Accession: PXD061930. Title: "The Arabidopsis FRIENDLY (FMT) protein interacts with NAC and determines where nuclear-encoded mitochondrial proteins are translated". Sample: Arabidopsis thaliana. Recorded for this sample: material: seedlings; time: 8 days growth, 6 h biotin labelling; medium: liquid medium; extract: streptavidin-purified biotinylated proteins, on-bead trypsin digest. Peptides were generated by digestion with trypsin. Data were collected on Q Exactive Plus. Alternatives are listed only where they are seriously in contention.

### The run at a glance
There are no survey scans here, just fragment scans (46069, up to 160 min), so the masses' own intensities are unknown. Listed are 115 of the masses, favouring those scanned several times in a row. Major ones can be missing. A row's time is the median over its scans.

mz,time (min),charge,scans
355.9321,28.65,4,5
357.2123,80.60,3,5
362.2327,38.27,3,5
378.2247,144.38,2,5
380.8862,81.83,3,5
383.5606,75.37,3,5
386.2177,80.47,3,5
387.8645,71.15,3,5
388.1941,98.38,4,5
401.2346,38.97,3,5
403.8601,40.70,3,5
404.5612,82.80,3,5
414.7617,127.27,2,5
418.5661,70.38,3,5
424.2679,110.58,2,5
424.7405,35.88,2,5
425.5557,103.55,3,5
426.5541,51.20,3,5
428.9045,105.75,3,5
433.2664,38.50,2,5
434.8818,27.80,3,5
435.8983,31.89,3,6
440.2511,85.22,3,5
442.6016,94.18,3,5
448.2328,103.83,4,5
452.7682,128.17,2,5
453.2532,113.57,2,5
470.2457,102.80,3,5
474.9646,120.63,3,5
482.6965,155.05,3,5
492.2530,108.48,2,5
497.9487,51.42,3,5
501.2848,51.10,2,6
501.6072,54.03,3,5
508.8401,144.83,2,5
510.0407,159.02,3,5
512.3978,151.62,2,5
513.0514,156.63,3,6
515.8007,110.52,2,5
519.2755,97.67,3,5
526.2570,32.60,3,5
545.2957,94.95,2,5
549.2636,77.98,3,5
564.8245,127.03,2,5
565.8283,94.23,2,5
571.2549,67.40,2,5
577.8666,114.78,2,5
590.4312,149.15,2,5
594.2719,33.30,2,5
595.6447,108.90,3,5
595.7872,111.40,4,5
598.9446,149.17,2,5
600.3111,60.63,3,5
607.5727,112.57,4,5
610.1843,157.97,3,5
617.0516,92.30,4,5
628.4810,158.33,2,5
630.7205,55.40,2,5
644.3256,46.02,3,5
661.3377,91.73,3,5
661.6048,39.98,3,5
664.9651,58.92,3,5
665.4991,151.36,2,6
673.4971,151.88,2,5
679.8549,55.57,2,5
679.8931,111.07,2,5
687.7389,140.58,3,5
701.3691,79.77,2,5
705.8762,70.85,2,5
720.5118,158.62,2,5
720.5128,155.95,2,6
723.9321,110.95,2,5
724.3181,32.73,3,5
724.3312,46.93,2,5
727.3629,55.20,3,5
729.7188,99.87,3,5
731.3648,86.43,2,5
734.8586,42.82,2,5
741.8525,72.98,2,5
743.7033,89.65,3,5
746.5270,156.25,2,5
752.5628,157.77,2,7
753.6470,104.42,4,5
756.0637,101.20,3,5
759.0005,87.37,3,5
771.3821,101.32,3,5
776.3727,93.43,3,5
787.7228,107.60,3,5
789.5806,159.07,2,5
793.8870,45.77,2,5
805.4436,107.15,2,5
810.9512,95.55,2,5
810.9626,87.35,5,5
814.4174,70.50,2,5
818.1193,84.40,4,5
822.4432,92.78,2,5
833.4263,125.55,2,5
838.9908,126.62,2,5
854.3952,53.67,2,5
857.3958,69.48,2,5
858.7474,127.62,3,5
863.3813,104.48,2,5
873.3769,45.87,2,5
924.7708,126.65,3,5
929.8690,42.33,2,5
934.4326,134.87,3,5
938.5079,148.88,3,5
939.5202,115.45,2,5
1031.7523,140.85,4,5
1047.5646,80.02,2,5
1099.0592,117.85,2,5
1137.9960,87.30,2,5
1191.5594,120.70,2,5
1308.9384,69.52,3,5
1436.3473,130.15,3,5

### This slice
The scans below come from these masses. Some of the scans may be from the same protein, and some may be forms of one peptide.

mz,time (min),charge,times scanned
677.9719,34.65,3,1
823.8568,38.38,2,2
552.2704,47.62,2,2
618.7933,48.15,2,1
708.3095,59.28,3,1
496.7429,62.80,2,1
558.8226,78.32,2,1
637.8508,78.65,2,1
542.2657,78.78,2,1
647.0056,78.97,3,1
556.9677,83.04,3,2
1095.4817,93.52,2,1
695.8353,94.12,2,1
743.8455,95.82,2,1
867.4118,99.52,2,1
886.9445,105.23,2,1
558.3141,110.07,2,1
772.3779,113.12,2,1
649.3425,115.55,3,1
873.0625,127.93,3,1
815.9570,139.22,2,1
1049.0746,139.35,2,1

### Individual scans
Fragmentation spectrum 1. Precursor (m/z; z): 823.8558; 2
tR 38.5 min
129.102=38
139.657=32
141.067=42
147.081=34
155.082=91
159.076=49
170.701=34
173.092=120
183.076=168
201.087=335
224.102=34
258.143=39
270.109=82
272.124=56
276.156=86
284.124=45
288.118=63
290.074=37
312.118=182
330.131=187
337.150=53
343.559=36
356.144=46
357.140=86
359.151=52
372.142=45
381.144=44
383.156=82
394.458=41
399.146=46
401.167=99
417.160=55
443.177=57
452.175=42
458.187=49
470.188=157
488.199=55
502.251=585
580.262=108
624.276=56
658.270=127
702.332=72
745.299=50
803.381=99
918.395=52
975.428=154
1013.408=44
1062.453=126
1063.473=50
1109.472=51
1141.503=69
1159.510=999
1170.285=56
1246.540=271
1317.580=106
Call: EAEASPSGDTAEPEEK
Chance of being right: 99%
Source protein: Phosphatidate phosphatase PAH2 (PAH2, Q9FMN2)
Interpreted peaks: 129.102 y1-H2O, 141.067 internal AS-H2O, 159.076 internal AS, 173.092 a2, 183.076 b2-H2O, 201.087 b2, 258.143 y2-H2O, 270.109 internal EAS-H2O, 272.124 internal AEA, 276.156 y2, 288.118 internal EAS, 312.118 b3-H2O, 330.131 b3, 356.144 internal EPE, 357.140 internal PSGD, 383.156 b4-H2O, 401.167 b4, 417.160 internal DTAE, 458.187 internal PSGDT, 470.188 b5-H2O, 488.199 b5, 502.251 y4, 580.262 y11^2, 702.332 y6, 803.381 y7, 918.395 y8, 975.428 y9, 1062.453 y10, 1141.503 y11-H2O, 1159.510 y11, 1246.540 y12, 1317.580 y13

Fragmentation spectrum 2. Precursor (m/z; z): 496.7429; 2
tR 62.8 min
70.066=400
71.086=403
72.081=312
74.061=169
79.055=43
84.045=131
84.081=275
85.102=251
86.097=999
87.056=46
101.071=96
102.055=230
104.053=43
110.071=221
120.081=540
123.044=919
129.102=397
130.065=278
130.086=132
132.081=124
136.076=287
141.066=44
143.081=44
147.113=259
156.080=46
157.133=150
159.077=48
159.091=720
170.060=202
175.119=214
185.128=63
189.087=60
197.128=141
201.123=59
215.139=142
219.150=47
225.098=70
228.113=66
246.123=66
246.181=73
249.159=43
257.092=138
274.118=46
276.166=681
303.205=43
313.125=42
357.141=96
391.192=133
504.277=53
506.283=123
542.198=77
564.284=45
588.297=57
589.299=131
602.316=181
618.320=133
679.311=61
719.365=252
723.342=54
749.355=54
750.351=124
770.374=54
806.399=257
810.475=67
Call: WSTNIDTR
Chance of being right: 99%
Source protein: Phosphatidate phosphatase PAH2 (PAH2, Q9FMN2)
Interpreted peaks: 74.061 imm T, 86.097 imm L/I, 87.056 imm N, 159.091 imm W, 175.119 y1, 246.123 a2, 274.118 b2, 276.166 y2, 391.192 y3, 504.277 y4, 618.320 y5, 719.365 y6, 806.399 y7

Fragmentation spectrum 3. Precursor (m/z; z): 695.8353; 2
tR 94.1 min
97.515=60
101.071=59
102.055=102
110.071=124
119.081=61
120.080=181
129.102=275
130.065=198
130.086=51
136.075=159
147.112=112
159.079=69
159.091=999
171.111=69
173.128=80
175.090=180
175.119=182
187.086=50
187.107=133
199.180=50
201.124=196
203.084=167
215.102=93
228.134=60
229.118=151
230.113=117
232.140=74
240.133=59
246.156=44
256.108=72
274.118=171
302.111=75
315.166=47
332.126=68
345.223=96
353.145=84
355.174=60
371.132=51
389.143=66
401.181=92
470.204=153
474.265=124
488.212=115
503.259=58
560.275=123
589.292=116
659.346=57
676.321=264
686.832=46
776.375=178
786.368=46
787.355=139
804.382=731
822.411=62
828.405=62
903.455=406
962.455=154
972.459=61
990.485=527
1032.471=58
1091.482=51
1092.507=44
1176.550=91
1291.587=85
Call: VDWSVQSDELGR
Chance of being right: 99%
Source protein: Zinc finger CCCH domain-containing protein 56 (At5g12850, Q9LXV4)
Interpreted peaks: 101.071 imm Q, 102.055 imm E, 159.091 imm W, 171.111 internal LG, 175.119 y1, 187.107 a2, 215.102 b2, 228.134 internal VQ, 232.140 y2, 256.108 internal WS-H2O, 274.118 internal WS, 302.111 internal DW, 315.166 internal SVQ, 345.223 y3, 371.132 internal DWS-H2O, 389.143 internal DWS, 401.181 b3, 470.204 b4-H2O, 474.265 y4, 488.212 b4, 589.292 y5, 676.321 y6, 686.832 prec-H2O^2, 786.368 y7-H2O, 787.355 y7-NH3, 804.382 y7, 903.455 y8, 990.485 y9, 1176.550 y10, 1291.587 y11

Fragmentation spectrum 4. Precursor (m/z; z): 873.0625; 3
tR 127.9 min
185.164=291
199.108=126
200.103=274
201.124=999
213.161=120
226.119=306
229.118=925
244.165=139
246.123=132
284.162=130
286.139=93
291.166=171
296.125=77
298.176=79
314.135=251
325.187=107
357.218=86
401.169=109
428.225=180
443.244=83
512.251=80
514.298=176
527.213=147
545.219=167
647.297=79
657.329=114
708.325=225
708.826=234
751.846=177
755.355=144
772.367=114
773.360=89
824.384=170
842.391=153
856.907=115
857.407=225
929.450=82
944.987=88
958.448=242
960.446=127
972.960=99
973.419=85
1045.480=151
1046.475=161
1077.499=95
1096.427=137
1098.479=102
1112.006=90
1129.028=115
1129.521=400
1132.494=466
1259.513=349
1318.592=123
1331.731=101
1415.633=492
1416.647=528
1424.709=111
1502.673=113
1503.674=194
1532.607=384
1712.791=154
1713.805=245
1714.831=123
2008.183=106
Call: DLMPTDSGSPLSPWSSWDQTHGSK with an M+1 precursor
Chance of being right: 99%
Source protein: Zinc finger CCCH domain-containing protein 56 (At5g12850, Q9LXV4)
Interpreted peaks: 201.124 a2, 229.118 b2, 291.166 y3, 296.125 internal PTD-H2O, 298.176 internal SPL, 314.135 internal PTD, 401.169 internal PTDS, 428.225 y4, 512.251 y5-NH3, 545.219 internal PTDSGS, 657.329 y6, 708.325 y12^2, 708.826 y12^2 M+1, 751.846 y13^2, 772.367 y7, 856.907 y15^2, 857.407 y15^2 M+1, 958.448 y8, 1045.480 y9, 1046.475 y9 M+1, 1129.028 y21^2, 1129.521 y21^2 M+1, 1132.494 y10, 1318.592 y11, 1415.633 y12, 1416.647 y12 M+1, 1502.673 y13, 1503.674 y13 M+1, 1712.791 y15, 1713.805 y15 M+1

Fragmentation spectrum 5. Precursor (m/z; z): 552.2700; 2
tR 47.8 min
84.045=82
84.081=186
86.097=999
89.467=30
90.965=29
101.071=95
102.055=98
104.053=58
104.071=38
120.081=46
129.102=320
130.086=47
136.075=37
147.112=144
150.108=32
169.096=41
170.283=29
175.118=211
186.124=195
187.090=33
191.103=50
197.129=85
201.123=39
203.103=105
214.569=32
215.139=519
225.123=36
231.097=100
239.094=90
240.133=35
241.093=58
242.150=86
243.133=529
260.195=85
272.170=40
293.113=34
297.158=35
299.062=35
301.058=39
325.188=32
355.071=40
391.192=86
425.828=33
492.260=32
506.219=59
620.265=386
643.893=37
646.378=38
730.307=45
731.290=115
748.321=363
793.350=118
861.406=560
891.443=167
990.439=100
Call: LELQNDTDR
Chance of being right: 99%
Source protein: hypothetical protein (AT9943_LOCUS23186, A0A7G2FN03)
Interpreted peaks: 84.045 imm E-H2O, 86.097 imm L/I, 101.071 imm Q, 102.055 imm E, 175.118 y1, 215.139 a2, 225.123 b2-H2O, 242.150 internal LQ, 243.133 b2, 391.192 y3, 506.219 y4, 620.265 y5, 730.307 y6-H2O, 731.290 y6-NH3, 748.321 y6, 861.406 y7, 990.439 y8

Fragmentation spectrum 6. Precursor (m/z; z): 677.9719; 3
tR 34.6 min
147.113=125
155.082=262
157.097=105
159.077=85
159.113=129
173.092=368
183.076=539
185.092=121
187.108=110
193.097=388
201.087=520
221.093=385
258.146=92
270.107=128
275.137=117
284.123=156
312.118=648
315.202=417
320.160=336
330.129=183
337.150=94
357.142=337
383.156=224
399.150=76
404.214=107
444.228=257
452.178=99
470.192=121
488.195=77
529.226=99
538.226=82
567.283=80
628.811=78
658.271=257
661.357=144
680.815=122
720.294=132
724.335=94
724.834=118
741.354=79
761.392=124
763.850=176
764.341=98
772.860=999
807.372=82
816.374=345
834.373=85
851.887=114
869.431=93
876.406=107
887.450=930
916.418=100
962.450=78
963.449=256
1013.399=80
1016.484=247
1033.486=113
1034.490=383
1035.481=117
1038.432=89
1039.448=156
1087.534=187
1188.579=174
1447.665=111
Compared with scan 1, the neutral mass is about 385.20 Da heavier. Recurring here: scan 1's b2, b3 and b5. Shifted by that mass: scan 1's y2 to 661.357 (y5 here), y4 to 887.450 (y7 here), y6 to 1087.534 (y9 here), y7 to 1188.579 (y10 here), y10 to 1447.665 (y13 here).
Call: EAEASPSGDTAEPEEKQEK
Chance of being right: 99%
Source protein: Phosphatidate phosphatase PAH2 (PAH2, Q9FMN2)
Interpreted peaks: 147.113 y1, 157.097 internal SP-CO, 159.077 internal AS, 173.092 a2, 183.076 b2-H2O, 185.092 internal SP, 201.087 b2, 258.146 y2-H2O, 312.118 b3-H2O, 330.129 b3, 357.142 internal PSGD, 383.156 b4-H2O, 404.214 y3, 444.228 y7^2, 470.192 b5-H2O, 488.195 b5, 529.226 internal PSGDTA, 661.357 y5, 680.815 y12^2, 724.335 y13^2, 724.834 y13^2 M+1, 763.850 y14-H2O^2, 764.341 y14-NH3^2, 772.860 y14^2, 807.372 y15-H2O^2, 816.374 y15^2, 851.887 y16^2, 869.431 y7-H2O, 887.450 y7, 916.418 y17^2, 1016.484 y8, 1087.534 y9, 1188.579 y10, 1447.665 y13

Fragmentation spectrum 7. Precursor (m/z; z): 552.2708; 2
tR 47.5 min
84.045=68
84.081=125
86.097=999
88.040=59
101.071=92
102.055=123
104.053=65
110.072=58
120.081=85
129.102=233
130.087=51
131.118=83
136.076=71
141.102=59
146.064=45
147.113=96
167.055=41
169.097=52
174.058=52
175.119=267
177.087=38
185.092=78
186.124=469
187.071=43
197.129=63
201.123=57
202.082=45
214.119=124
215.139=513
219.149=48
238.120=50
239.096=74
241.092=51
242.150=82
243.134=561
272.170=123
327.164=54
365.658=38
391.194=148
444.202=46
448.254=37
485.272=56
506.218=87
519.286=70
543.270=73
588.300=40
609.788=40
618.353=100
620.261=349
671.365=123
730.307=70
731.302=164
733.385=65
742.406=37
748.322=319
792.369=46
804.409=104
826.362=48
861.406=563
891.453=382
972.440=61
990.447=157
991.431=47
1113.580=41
Same precursor as scan 5 and at about the same time. The peaks in common include scan 5's b2, y1, y3, y4, y5, y6, y7 and y8.
Call: LELQNDTDR
Chance of being right: 99%
Source protein: hypothetical protein (AT9943_LOCUS23186, A0A7G2FN03)
Interpreted peaks: 84.045 imm E-H2O, 86.097 imm L/I, 88.040 imm D, 101.071 imm Q, 102.055 imm E, 175.119 y1, 215.139 a2, 242.150 internal LQ, 243.134 b2, 365.658 y6-H2O^2, 391.194 y3, 506.218 y4, 620.261 y5, 730.307 y6-H2O, 748.322 y6, 861.406 y7, 972.440 y8-H2O, 990.447 y8
Likely also present: NVSADVAATTR, 2+, precursor 552.79. Ions: 214.119 b2, 448.254 y4, 519.286 y5, 618.353 y6, 733.385 y7, 891.453 y9

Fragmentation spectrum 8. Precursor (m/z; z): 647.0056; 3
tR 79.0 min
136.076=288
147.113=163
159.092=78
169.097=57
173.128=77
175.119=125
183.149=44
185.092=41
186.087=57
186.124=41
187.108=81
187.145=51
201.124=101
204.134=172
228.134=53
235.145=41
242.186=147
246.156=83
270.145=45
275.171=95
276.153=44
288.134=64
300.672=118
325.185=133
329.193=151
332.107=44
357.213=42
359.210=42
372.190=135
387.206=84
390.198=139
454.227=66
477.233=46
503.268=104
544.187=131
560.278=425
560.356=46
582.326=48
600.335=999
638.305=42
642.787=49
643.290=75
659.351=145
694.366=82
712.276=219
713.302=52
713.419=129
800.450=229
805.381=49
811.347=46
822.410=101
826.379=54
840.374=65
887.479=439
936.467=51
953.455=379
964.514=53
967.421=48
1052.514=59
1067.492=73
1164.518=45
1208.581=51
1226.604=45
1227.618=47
Call: IKPAPDSEDVSSLPLNEK
Chance of being right: 99%
Source protein: hypothetical protein (AT9943_LOCUS23186, A0A7G2FN03)
Interpreted peaks: 147.113 y1, 169.097 internal PA, 173.128 internal SL-CO, 187.108 internal VS, 201.124 internal SL, 228.134 internal LN, 242.186 b2, 276.153 y2, 300.672 y5^2, 325.185 internal PLN, 332.107 internal DSE, 357.213 y6^2, 372.190 y3-H2O, 390.198 y3, 454.227 internal PLNE, 477.233 b9^2, 544.187 internal PDSED, 582.326 y5-H2O, 600.335 y5, 713.419 y6, 800.450 y7, 887.479 y8, 953.455 b9, 1208.581 b12-H2O

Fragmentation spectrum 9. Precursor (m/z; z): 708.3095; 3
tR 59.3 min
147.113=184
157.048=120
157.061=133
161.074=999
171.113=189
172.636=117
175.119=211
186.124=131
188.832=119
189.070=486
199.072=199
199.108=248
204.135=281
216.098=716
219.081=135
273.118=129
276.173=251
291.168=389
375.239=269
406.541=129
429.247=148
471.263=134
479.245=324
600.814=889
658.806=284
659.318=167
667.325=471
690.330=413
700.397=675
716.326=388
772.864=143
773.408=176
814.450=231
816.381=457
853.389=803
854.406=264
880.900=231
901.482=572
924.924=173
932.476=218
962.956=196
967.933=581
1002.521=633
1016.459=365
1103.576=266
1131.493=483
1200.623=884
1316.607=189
Call: GMSSESLDGKDYGESTSTSGK
Chance of being right: 99%
Source protein: Phosphatidate phosphatase PAH2 (PAH2, Q9FMN2)
Interpreted peaks: 147.113 y1, 161.074 a2, 186.124 y2-H2O, 189.070 b2, 204.135 y2, 219.081 internal MS, 291.168 y3, 479.245 y5, 658.806 y13^2, 667.325 y7, 716.326 y14^2, 772.864 y15^2, 816.381 y16^2, 853.389 y9, 880.900 y17^2, 967.933 y19^2, 1016.459 y10, 1131.493 y11, 1316.607 y13
Likely also present: TNPTTSNPEVSIR, 2+, precursor 708.36. Ions: 175.119 y1, 216.098 b2, 375.239 y3, 814.450 y7, 901.482 y8, 1002.521 y9, 1103.576 y10, 1200.623 y11

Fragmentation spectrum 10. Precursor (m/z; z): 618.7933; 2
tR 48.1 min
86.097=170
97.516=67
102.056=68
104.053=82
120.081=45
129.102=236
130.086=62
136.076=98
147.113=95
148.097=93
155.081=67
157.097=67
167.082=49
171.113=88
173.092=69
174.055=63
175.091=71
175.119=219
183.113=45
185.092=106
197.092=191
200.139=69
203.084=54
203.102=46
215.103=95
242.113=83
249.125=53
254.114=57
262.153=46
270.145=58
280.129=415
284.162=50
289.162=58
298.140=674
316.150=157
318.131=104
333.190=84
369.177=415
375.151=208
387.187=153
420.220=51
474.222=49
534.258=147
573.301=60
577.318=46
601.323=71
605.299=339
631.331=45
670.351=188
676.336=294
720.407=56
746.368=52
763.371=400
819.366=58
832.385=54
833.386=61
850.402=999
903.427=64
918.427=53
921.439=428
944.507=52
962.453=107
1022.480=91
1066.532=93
Call: (+42.01)-ATTASSAANSASR
Chance of being right: 99%
Source protein: La-related protein 1B (LARP1B, Q8RWR2)
Interpreted peaks: 155.081 internal TA-H2O, 173.092 internal TA, 175.119 y1, 185.092 internal TT-H2O, 197.092 b2-H2O, 203.102 internal TT, 215.103 b2, 262.153 y2, 298.140 b3-H2O, 316.150 b3, 333.190 y3, 369.177 b4-H2O, 387.187 b4, 420.220 y4, 474.222 b5, 534.258 y5, 605.299 y6, 676.336 y7, 763.371 y8, 832.385 y9-H2O, 833.386 y9-NH3, 850.402 y9, 903.427 y10-H2O, 921.439 y10, 1022.480 y11

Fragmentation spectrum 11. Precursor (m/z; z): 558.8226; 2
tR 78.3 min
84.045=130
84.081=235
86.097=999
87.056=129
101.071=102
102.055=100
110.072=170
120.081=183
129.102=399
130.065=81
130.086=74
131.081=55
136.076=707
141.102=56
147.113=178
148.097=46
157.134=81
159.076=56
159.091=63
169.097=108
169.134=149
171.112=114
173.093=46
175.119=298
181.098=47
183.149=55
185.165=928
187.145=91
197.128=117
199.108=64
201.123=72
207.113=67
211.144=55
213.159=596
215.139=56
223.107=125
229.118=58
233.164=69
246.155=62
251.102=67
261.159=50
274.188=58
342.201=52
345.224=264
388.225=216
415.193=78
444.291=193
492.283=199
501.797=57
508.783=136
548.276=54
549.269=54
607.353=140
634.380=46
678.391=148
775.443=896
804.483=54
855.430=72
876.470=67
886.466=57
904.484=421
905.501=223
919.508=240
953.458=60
Call: LVEPAYVAVR
Chance of being right: 99%
Source protein: Peptidase A1 domain-containing protein (At3g54400, A0A384KZH7)
Interpreted peaks: 84.045 imm E-H2O, 86.097 imm L/I, 102.055 imm E, 136.076 imm Y, 141.102 internal PA-CO, 169.097 internal PA, 171.112 internal VA, 175.119 y1, 185.165 a2, 201.123 internal VE-CO, 213.159 b2, 229.118 internal VE, 274.188 y2, 342.201 b3, 345.224 y3, 388.225 y7^2, 444.291 y4, 492.283 b5-H2O, 607.353 y5, 678.391 y6, 775.443 y7, 904.484 y8

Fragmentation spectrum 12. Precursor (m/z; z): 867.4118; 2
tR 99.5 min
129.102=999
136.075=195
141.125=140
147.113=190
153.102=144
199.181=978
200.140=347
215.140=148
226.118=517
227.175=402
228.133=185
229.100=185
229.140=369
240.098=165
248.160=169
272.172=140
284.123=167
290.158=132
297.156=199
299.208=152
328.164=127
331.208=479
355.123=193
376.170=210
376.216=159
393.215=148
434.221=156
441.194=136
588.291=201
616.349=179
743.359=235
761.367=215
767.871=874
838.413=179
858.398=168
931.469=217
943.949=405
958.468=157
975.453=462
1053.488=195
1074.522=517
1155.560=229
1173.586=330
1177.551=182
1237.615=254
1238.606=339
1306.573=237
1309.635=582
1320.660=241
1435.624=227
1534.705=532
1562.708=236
Call: AKVEEMDWEGIDGVR
Chance of being right: 99%
Source protein: Protein transport protein SEC23 F (SEC23F, Q8VXX0)
Interpreted peaks: 200.140 b2, 299.208 b3, 331.208 y3, 616.349 y6, 858.398 prec-H2O^2, 931.469 y8, 1177.551 y10, 1306.573 y11, 1435.624 y12, 1534.705 y13

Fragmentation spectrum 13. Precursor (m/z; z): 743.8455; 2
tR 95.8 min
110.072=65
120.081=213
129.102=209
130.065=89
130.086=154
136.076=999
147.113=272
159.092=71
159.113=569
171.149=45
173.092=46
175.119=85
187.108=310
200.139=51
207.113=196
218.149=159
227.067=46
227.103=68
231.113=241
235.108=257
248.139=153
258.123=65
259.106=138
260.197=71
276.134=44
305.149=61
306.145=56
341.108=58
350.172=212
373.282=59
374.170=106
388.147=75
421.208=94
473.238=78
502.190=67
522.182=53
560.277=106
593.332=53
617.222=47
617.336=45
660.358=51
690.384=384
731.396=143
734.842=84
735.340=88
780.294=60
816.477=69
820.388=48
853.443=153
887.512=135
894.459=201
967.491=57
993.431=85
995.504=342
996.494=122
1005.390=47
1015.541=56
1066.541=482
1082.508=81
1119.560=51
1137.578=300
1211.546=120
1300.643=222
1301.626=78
Call: QFEDNYPEFVAK
Chance of being right: 99%
Source protein: Patellin-2 (PATL2, Q56ZI2)
Interpreted peaks: 120.081 imm F, 129.102 y1-H2O, 130.086 y1-NH3, 136.076 imm Y, 147.113 y1, 200.139 y2-H2O, 218.149 y2, 248.139 a2, 258.123 b2-H2O, 259.106 b2-NH3, 276.134 b2, 374.170 internal PEF, 388.147 b3-NH3, 473.238 internal PEFV, 502.190 b4-H2O, 522.182 internal EDNY, 593.332 y5, 617.222 b5-NH3, 690.384 y6, 734.842 prec-H2O^2, 735.340 prec-NH3^2, 780.294 b6-NH3, 853.443 y7, 967.491 y8, 1005.390 b8-H2O, 1082.508 y9, 1211.546 y10
Likely also present: SVYAATYNEDLLK, 2+, precursor 743.87. Ions: 187.108 b2, 260.197 y2, 350.172 b3, 373.282 y3, 421.208 b4, 731.396 y6, 894.459 y7, 995.504 y8, 1066.541 y9, 1137.578 y10, 1300.643 y11

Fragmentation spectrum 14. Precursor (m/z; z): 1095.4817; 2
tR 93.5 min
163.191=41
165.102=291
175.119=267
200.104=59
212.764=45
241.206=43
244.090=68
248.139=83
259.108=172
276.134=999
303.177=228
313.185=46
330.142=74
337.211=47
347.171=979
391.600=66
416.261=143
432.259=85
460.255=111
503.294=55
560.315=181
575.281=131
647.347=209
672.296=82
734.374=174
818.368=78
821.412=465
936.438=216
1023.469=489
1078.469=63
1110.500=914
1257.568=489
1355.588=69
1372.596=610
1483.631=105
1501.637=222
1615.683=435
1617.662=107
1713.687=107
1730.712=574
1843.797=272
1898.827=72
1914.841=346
Call: FQALDNEDFSSDSSSGSIQR
Chance of being right: 99%
Source protein: Ubiquitin carboxyl-terminal hydrolase 24 (UBP24, Q9FPS3)
Interpreted peaks: 175.119 y1, 200.104 internal QA, 248.139 a2, 259.108 b2-NH3, 276.134 b2, 303.177 y2, 313.185 internal QAL, 330.142 b3-NH3, 347.171 b3, 416.261 y3, 432.259 a4, 460.255 b4, 503.294 y4, 560.315 y5, 575.281 b5, 647.347 y6, 672.296 b6-NH3, 734.374 y7, 818.368 b7, 821.412 y8, 936.438 y9, 1023.469 y10, 1110.500 y11, 1257.568 y12, 1372.596 y13, 1483.631 y14-H2O, 1501.637 y14, 1615.683 y15, 1713.687 y16-NH3, 1730.712 y16, 1843.797 y17, 1914.841 y18

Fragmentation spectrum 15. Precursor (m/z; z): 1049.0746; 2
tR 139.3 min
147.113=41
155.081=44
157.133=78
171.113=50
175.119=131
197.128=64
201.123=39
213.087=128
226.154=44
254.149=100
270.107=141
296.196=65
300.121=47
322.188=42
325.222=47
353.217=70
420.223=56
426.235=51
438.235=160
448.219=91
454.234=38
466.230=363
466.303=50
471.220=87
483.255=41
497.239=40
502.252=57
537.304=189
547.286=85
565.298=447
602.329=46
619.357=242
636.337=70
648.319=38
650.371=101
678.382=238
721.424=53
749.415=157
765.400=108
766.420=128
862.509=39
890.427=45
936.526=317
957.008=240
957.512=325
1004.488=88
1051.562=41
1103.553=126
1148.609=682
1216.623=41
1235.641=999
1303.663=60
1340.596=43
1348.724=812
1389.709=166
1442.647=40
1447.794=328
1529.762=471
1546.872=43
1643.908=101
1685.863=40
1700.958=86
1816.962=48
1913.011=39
Call: ALPDGPVVISPDGLFPSLFR
Chance of being right: 99%
Source protein: Phosphatidate phosphatase PAH2 (PAH2, Q9FMN2)
Interpreted peaks: 155.081 internal GP, 157.133 a2, 175.119 y1, 197.128 internal PV, 201.123 internal IS, 213.087 internal PD, 254.149 internal GPV, 270.107 internal PDG, 296.196 internal PVV, 300.121 internal SPD, 322.188 y2, 353.217 internal GPVV, 426.235 a5, 454.234 b5, 466.230 internal PDGPV, 565.298 internal PDGPVV, 602.329 y5-NH3, 619.357 y5, 721.424 a8, 749.415 b8, 766.420 y6, 862.509 b9, 936.526 y8, 957.008 y18^2, 957.512 y18^2 M+1, 1051.562 y9, 1148.609 y10, 1235.641 y11, 1348.724 y12, 1447.794 y13, 1546.872 y14, 1643.908 y15, 1700.958 y16, 1913.011 y18
Likely also present: VAVDGQPESIVQDIENMVR, 2+, precursor 1050.03. Ions: 171.113 b2, 1004.488 y8, 1103.553 y9, 1303.663 y11, 1529.762 y13

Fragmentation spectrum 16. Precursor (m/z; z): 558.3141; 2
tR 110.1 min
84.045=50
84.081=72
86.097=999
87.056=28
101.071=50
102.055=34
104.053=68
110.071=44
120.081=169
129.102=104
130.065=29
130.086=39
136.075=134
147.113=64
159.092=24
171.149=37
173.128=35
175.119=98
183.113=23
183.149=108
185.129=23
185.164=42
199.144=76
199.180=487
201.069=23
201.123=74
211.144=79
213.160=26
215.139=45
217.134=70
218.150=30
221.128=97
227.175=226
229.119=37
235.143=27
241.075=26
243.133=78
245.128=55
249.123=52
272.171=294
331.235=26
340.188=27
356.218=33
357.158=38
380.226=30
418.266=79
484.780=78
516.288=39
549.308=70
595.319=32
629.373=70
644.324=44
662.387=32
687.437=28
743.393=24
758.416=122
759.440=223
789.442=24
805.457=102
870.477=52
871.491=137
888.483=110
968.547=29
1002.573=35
Call: FPLELNLNR
Chance of being right: 99%
Source protein: Ubiquitin carboxyl-terminal hydrolase 24 (UBP24, Q9FPS3)
Interpreted peaks: 84.045 imm E-H2O, 86.097 imm L/I, 87.056 imm N, 102.055 imm E, 120.081 imm F, 175.119 y1, 217.134 a2, 245.128 b2, 340.188 internal PLE, 484.780 y8^2, 516.288 y4, 549.308 prec-H2O^2, 629.373 y5, 758.416 y6, 871.491 y7, 968.547 y8
Likely also present: LIEPLMSLAK, 2+, precursor 557.83. Ions: 147.113 y1, 218.150 y2, 227.175 b2, 331.235 y3, 356.218 b3, 418.266 y4, 662.387 y6, 759.440 y7, 888.483 y8

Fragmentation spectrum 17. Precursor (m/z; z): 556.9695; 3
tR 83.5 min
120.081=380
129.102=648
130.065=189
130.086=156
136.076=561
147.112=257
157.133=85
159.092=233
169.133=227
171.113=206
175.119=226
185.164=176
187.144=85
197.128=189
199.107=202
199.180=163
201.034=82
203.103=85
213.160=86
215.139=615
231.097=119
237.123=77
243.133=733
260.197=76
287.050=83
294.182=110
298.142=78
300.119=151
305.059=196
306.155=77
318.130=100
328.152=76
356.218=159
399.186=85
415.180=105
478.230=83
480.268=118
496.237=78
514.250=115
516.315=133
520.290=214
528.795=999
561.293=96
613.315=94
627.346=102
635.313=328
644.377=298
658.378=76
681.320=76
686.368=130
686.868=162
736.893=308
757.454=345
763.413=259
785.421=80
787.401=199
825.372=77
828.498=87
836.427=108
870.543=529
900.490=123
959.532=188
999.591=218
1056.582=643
Call: VPTESVPPVKDFTPR
Chance of being right: 99%
Source protein: Ubiquitin carboxyl-terminal hydrolase 24 (UBP24, Q9FPS3)
Interpreted peaks: 120.081 imm F, 169.133 a2, 175.119 y1, 197.128 b2, 294.182 internal VPP, 300.119 internal TES-H2O, 318.130 internal TES, 328.152 internal PTE, 415.180 internal PTES, 480.268 y8^2, 496.237 b5-H2O, 514.250 b5, 520.290 y4, 528.795 y9^2, 613.315 b6, 635.313 y5, 686.368 y12^2, 686.868 y12^2 M+1, 736.893 y13^2, 763.413 y6, 785.421 y14^2, 959.532 y8, 1056.582 y9

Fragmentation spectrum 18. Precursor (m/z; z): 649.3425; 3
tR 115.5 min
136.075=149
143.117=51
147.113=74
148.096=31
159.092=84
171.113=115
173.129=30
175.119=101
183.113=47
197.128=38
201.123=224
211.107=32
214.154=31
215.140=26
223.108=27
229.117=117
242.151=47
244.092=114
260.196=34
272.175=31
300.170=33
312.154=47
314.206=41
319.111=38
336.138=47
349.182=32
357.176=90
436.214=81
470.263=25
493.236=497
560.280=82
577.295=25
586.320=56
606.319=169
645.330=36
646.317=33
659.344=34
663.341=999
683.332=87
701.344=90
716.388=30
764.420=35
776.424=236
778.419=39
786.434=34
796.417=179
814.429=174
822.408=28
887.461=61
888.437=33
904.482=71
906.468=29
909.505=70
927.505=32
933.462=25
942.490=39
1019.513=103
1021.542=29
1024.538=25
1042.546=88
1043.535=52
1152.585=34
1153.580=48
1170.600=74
Call: EVTKDQILDQLGLGSSSR
Chance of being right: 99%
Source protein: Protein transport protein SEC23 F (SEC23F, Q8VXX0)
Interpreted peaks: 143.117 internal LG-CO, 171.113 internal LG, 175.119 y1, 201.123 a2, 211.107 b2-H2O, 214.154 internal QI-CO, 229.117 b2, 242.151 internal QI, 244.092 internal DQ, 312.154 b3-H2O, 349.182 y3, 357.176 internal DQI, 436.214 y4, 470.263 internal DQIL, 493.236 y5, 577.295 b10-NH3^2, 606.319 y6, 645.330 y7-H2O, 646.317 y7-NH3, 663.341 y7, 683.332 b6-H2O, 701.344 b6, 776.424 y8, 786.434 a7, 796.417 b7-H2O, 814.429 b7, 887.461 y9-NH3, 904.482 y9, 909.505 b8-H2O, 927.505 b8, 1019.513 y10, 1024.538 b9-H2O, 1042.546 b9, 1152.585 b10-H2O, 1153.580 b10-NH3, 1170.600 b10

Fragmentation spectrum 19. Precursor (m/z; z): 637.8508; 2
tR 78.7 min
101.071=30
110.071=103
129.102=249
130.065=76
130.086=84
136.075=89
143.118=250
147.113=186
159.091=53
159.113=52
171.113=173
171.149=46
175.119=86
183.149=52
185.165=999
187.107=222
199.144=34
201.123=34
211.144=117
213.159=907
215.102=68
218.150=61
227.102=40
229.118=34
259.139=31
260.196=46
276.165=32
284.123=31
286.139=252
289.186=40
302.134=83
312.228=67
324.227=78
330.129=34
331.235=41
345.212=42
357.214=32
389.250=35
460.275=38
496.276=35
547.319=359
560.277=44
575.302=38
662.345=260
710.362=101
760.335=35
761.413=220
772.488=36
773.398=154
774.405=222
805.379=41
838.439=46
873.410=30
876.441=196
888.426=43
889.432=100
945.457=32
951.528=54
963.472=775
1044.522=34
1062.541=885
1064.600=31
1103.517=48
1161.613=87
Call: IVVSDVDGTITR
Chance of being right: 99%
Source protein: Phosphatidate phosphatase PAH2 (PAH2, Q9FMN2)
Interpreted peaks: 159.113 internal VS-CO, 171.149 internal VV-CO, 175.119 y1, 185.165 a2, 187.107 internal VS, 199.144 internal VV, 213.159 b2, 215.102 internal DV, 259.139 y2-NH3, 276.165 y2, 284.123 internal VSD-H2O, 302.134 internal VSD, 312.228 b3, 330.129 internal DVD, 389.250 y3, 496.276 b5-H2O, 547.319 y5, 662.345 y6, 761.413 y7, 876.441 y8, 945.457 y9-H2O, 963.472 y9, 1044.522 y10-H2O, 1062.541 y10, 1161.613 y11

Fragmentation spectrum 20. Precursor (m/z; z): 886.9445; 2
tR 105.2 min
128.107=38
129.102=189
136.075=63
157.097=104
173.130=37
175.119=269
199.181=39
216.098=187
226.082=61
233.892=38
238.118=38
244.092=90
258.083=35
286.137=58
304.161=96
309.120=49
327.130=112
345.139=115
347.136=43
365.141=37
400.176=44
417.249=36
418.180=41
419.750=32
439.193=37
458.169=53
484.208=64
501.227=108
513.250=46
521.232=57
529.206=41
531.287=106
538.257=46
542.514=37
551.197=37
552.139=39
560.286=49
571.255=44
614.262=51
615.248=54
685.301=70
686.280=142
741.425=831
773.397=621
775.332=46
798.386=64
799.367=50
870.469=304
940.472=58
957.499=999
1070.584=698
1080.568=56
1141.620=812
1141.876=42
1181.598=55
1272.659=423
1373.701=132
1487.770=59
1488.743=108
Call: GVENTMALSEPINIER
Chance of being right: 99%
Source protein: Phosphatidate phosphatase PAH2 (PAH2, Q9FMN2)
Interpreted peaks: 129.102 a2, 157.097 b2, 175.119 y1, 216.098 internal NT, 226.082 internal EN-H2O, 244.092 internal EN, 286.137 b3, 304.161 y2, 327.130 internal ENT-H2O, 345.139 internal ENT, 347.136 internal NTM, 417.249 y3, 484.208 b5-NH3, 501.227 b5, 531.287 y4, 614.262 b6-H2O, 615.248 b6-NH3, 685.301 b7-H2O, 686.280 b7-NH3, 741.425 y6, 798.386 b8-H2O, 799.367 b8-NH3, 870.469 y7, 940.472 y8-NH3, 957.499 y8, 1070.584 y9, 1141.620 y10, 1272.659 y11, 1373.701 y12

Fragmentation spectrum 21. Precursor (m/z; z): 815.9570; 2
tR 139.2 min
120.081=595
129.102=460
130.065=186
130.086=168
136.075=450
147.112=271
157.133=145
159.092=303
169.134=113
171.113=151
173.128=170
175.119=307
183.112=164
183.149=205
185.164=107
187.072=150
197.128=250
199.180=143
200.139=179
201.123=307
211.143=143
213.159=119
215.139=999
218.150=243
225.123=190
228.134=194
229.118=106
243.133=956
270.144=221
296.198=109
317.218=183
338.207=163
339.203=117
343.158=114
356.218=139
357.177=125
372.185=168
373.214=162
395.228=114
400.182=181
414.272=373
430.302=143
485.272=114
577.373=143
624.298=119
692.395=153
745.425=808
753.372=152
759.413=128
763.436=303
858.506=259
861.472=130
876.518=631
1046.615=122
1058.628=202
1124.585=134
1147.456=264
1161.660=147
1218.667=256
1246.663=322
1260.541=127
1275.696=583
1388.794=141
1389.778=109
Call: ELLGGN(+0.98)GILADFLVAK
Chance of being right: 99%
Source protein: Acyl-coenzyme A oxidase 4, peroxisomal (ACX4, Q96329)
Interpreted peaks: 120.081 imm F, 129.102 y1-H2O, 130.086 y1-NH3, 147.112 y1, 171.113 internal LG, 185.164 internal LV-CO, 187.072 internal AD, 200.139 y2-H2O, 201.123 y2-NH3, 213.159 internal LV, 215.139 a2, 218.150 y2, 225.123 b2-H2O, 228.134 internal LGG, 243.133 b2, 317.218 y3, 338.207 b3-H2O, 343.158 internal LGGN(+0.98), 356.218 b3, 395.228 b4-H2O, 430.302 y4, 577.373 y5, 624.298 b7-H2O, 692.395 y6, 745.425 y7-H2O, 763.436 y7, 858.506 y8-H2O, 876.518 y8, 1046.615 y10, 1161.660 y11, 1218.667 y12, 1275.696 y13, 1388.794 y14

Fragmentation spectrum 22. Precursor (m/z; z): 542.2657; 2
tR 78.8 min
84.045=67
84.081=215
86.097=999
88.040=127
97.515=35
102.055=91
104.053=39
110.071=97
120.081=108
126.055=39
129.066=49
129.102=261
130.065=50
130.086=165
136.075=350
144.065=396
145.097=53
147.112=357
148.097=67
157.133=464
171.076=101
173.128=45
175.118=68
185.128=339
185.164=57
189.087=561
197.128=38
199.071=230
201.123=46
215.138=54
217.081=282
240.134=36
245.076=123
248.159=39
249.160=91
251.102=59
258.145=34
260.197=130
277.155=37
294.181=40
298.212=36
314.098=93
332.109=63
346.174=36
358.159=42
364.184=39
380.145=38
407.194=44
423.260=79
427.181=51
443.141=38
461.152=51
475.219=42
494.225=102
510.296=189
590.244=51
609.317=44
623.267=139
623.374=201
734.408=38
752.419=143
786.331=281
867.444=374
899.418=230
Call: DTDEISYLK
Chance of being right: 99%
Source protein: Phosphatidate phosphatase PAH2 (PAH2, Q9FMN2)
Interpreted peaks: 84.045 imm E-H2O, 84.081 imm K-NH3, 86.097 imm L/I, 88.040 a1, 102.055 imm E, 129.102 y1-H2O, 130.086 y1-NH3, 136.075 imm Y, 147.112 y1, 173.128 internal IS-CO, 189.087 a2, 199.071 b2-H2O, 201.123 internal IS, 217.081 b2, 245.076 internal DE, 249.160 internal YL-CO, 251.102 internal SY, 260.197 y2, 277.155 internal YL, 314.098 b3-H2O, 332.109 b3, 346.174 internal ISY-H2O, 358.159 internal DEI, 364.184 internal ISY, 423.260 y3, 443.141 b4-H2O, 461.152 b4, 510.296 y4, 623.374 y5, 734.408 y6-H2O, 752.419 y6, 867.444 y7
Likely also present: ALLYESMEK, 2+, precursor 542.27. Ions: 185.128 b2, 298.212 b3, 407.194 y3, 494.225 y4, 623.267 y5, 786.331 y6, 899.418 y7

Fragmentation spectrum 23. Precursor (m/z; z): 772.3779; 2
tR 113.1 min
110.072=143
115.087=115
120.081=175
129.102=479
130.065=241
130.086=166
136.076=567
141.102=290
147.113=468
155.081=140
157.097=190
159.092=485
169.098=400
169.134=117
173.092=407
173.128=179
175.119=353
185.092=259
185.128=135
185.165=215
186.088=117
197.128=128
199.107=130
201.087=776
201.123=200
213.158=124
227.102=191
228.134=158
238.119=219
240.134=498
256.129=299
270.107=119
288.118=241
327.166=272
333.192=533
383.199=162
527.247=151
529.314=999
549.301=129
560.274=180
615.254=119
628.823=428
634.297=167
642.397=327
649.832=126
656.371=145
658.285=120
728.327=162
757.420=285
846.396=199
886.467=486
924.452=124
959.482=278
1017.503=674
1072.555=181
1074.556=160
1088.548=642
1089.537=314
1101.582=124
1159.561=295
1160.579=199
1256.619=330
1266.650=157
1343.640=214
Call: AESPAAMEDLPVWK
Chance of being right: 99%
Source protein: hypothetical protein (AT9943_LOCUS23186, A0A7G2FN03)
Interpreted peaks: 129.102 y1-H2O, 130.086 y1-NH3, 141.102 internal PA-CO, 147.113 y1, 157.097 internal SP-CO, 159.092 imm W, 169.098 internal PA, 169.134 internal PV-CO, 173.092 a2, 185.092 internal SP, 197.128 internal PV, 201.087 b2, 238.119 internal SPA-H2O, 240.134 internal PAA, 256.129 internal SPA, 270.107 b3-H2O, 288.118 b3, 327.166 internal SPAA, 333.192 y2, 527.247 b6, 529.314 y4, 628.823 y11^2, 642.397 y5, 658.285 b7, 757.420 y6, 886.467 y7, 1017.503 y8, 1088.548 y9, 1159.561 y10, 1256.619 y11, 1343.640 y12

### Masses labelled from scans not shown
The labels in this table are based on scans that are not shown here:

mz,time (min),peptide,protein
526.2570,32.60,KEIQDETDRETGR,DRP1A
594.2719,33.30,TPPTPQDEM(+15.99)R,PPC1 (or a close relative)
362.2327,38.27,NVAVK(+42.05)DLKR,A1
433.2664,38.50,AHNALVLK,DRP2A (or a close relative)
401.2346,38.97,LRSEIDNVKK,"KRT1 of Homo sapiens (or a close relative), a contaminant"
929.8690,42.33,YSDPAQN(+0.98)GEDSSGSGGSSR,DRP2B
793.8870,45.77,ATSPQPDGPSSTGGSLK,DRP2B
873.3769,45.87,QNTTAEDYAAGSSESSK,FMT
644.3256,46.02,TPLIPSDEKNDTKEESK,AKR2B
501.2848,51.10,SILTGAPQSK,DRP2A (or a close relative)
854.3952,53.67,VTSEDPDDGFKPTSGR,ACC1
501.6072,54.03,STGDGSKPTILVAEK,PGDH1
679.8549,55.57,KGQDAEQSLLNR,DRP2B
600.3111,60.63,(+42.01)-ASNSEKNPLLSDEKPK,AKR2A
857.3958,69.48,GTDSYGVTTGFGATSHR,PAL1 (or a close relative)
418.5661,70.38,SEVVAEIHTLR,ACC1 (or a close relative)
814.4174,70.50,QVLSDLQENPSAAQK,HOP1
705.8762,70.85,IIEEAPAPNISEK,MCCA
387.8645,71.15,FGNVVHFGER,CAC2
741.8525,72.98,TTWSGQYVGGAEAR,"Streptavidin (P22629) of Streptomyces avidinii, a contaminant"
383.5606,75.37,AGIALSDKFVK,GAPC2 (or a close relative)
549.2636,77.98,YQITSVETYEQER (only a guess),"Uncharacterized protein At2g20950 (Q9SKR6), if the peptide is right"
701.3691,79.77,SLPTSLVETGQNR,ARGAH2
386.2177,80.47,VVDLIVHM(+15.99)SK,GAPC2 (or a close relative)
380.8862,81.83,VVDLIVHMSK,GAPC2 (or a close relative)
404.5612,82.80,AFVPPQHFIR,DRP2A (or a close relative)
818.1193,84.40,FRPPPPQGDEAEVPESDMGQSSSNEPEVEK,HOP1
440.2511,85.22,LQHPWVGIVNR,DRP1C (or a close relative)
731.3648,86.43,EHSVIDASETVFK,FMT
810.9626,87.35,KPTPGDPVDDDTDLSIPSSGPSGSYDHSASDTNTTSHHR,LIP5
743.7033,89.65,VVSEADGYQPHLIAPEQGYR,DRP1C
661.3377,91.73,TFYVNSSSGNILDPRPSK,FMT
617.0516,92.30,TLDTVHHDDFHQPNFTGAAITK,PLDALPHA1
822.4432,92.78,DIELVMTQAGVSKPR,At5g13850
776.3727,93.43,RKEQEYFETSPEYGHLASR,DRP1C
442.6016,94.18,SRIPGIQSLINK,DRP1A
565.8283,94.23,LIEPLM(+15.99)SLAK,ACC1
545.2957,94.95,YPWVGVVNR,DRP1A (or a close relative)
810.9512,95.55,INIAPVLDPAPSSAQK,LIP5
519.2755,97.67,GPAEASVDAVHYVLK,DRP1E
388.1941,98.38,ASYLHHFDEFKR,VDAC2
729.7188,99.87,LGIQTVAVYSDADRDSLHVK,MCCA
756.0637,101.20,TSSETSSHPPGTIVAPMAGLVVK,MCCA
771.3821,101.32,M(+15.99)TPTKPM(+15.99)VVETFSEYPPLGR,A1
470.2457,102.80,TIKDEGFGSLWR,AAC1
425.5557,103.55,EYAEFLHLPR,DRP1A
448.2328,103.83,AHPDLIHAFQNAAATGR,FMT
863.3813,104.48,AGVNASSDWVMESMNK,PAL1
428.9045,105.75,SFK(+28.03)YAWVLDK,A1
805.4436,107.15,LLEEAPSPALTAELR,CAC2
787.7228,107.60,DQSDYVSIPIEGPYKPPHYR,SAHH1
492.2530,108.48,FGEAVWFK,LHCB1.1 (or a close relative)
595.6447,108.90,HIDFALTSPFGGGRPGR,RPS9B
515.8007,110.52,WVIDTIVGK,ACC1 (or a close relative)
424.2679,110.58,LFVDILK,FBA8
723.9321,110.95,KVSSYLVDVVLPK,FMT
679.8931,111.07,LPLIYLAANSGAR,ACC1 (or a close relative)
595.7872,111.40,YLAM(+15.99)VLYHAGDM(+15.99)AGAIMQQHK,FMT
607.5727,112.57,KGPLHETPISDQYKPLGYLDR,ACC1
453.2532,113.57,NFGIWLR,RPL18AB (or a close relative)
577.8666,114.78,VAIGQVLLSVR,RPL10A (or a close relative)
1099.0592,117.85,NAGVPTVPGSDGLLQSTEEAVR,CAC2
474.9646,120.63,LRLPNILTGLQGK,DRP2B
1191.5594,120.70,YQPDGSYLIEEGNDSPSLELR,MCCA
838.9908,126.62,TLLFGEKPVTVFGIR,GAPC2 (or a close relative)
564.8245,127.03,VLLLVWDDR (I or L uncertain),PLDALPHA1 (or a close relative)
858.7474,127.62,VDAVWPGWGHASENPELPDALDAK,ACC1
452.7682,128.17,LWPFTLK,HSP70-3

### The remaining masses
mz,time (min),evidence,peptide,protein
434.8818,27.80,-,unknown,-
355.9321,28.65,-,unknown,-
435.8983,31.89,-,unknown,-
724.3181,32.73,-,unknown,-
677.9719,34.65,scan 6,EAEASPSGDTAEPEEKQEK,PAH2
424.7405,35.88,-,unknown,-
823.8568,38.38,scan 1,EAEASPSGDTAEPEEK,PAH2
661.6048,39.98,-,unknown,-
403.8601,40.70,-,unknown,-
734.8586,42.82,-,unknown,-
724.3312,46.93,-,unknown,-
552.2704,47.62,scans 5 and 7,LELQNDTDR,hypothetical protein (A0A7G2FN03)
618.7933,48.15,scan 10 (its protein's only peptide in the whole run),(+42.01)-ATTASSAANSASR,LARP1B (rests on one peptide)
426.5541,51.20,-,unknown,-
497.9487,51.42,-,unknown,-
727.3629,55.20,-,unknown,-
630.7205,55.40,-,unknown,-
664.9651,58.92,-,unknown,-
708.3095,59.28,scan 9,GMSSESLDGKDYGESTSTSGK,PAH2
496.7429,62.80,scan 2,WSTNIDTR,PAH2
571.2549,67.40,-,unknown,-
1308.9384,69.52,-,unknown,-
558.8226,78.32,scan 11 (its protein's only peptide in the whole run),LVEPAYVAVR,Peptidase A1 domain-containing protein (A0A384KZH7) (rests on one peptide)
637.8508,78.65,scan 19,IVVSDVDGTITR,PAH2
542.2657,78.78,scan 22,DTDEISYLK,PAH2
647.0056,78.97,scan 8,IKPAPDSEDVSSLPLNEK,hypothetical protein (A0A7G2FN03)
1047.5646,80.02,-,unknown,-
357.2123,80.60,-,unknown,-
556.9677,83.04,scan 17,VPTESVPPVKDFTPR,UBP24
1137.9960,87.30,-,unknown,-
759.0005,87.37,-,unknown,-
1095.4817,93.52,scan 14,FQALDNEDFSSDSSSGSIQR,UBP24
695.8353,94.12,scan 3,VDWSVQSDELGR,At5g12850
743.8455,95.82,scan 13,QFEDNYPEFVAK,PATL2
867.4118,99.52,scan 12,AKVEEMDWEGIDGVR,SEC23F
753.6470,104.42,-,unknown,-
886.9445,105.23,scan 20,GVENTMALSEPINIER,PAH2
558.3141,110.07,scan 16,FPLELNLNR,UBP24
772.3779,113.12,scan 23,AESPAAMEDLPVWK,hypothetical protein (A0A7G2FN03)
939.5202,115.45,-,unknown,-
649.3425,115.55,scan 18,EVTKDQILDQLGLGSSSR,SEC23F
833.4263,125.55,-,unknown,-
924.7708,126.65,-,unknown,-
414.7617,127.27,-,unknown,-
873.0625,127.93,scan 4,DLMPTDSGSPLSPWSSWDQTHGSK with an M+1 precursor,At5g12850
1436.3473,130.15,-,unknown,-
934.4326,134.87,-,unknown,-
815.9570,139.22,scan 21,ELLGGN(+0.98)GILADFLVAK,ACX4
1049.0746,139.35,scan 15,ALPDGPVVISPDGLFPSLFR,PAH2
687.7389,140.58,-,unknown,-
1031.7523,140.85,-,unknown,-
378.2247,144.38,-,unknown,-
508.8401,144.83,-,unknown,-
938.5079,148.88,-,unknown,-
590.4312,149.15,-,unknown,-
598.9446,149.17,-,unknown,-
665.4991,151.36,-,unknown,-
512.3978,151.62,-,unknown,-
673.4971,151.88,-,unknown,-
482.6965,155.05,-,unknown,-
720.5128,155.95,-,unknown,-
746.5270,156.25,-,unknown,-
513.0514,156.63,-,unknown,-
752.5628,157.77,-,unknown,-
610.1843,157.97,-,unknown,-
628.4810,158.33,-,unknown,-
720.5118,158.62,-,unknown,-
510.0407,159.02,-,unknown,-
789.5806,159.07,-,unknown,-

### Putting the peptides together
- Scans 1, 2, 6, 9, 15, 19, 20 and 22: 8 peptides of Phosphatidate phosphatase PAH2 (PAH2, Q9FMN2). These scans cover residues 185-192, 197-217, 440-455, 653-671, 730-741, 802-821 and 858-866 of its 930 residues.
- Scans 3 and 4: 2 peptides of Zinc finger CCCH domain-containing protein 56 (At5g12850, Q9LXV4). These scans cover residues 595-630 of its 706 residues.
- Scans 5, 7, 8 and 23: 3 peptides of hypothetical protein (AT9943_LOCUS23186, A0A7G2FN03). These scans cover residues 732-745, 949-966 and 1524-1532 of its 1602 residues.
- Scans 12 and 18: 2 peptides of Protein transport protein SEC23 F (SEC23F, Q8VXX0). These scans cover residues 8-22 and 199-216 of its 772 residues.
- Scans 14, 16 and 17: 3 peptides of Ubiquitin carboxyl-terminal hydrolase 24 (UBP24, Q9FPS3). These scans cover residues 158-177, 183-197 and 472-480 of its 551 residues.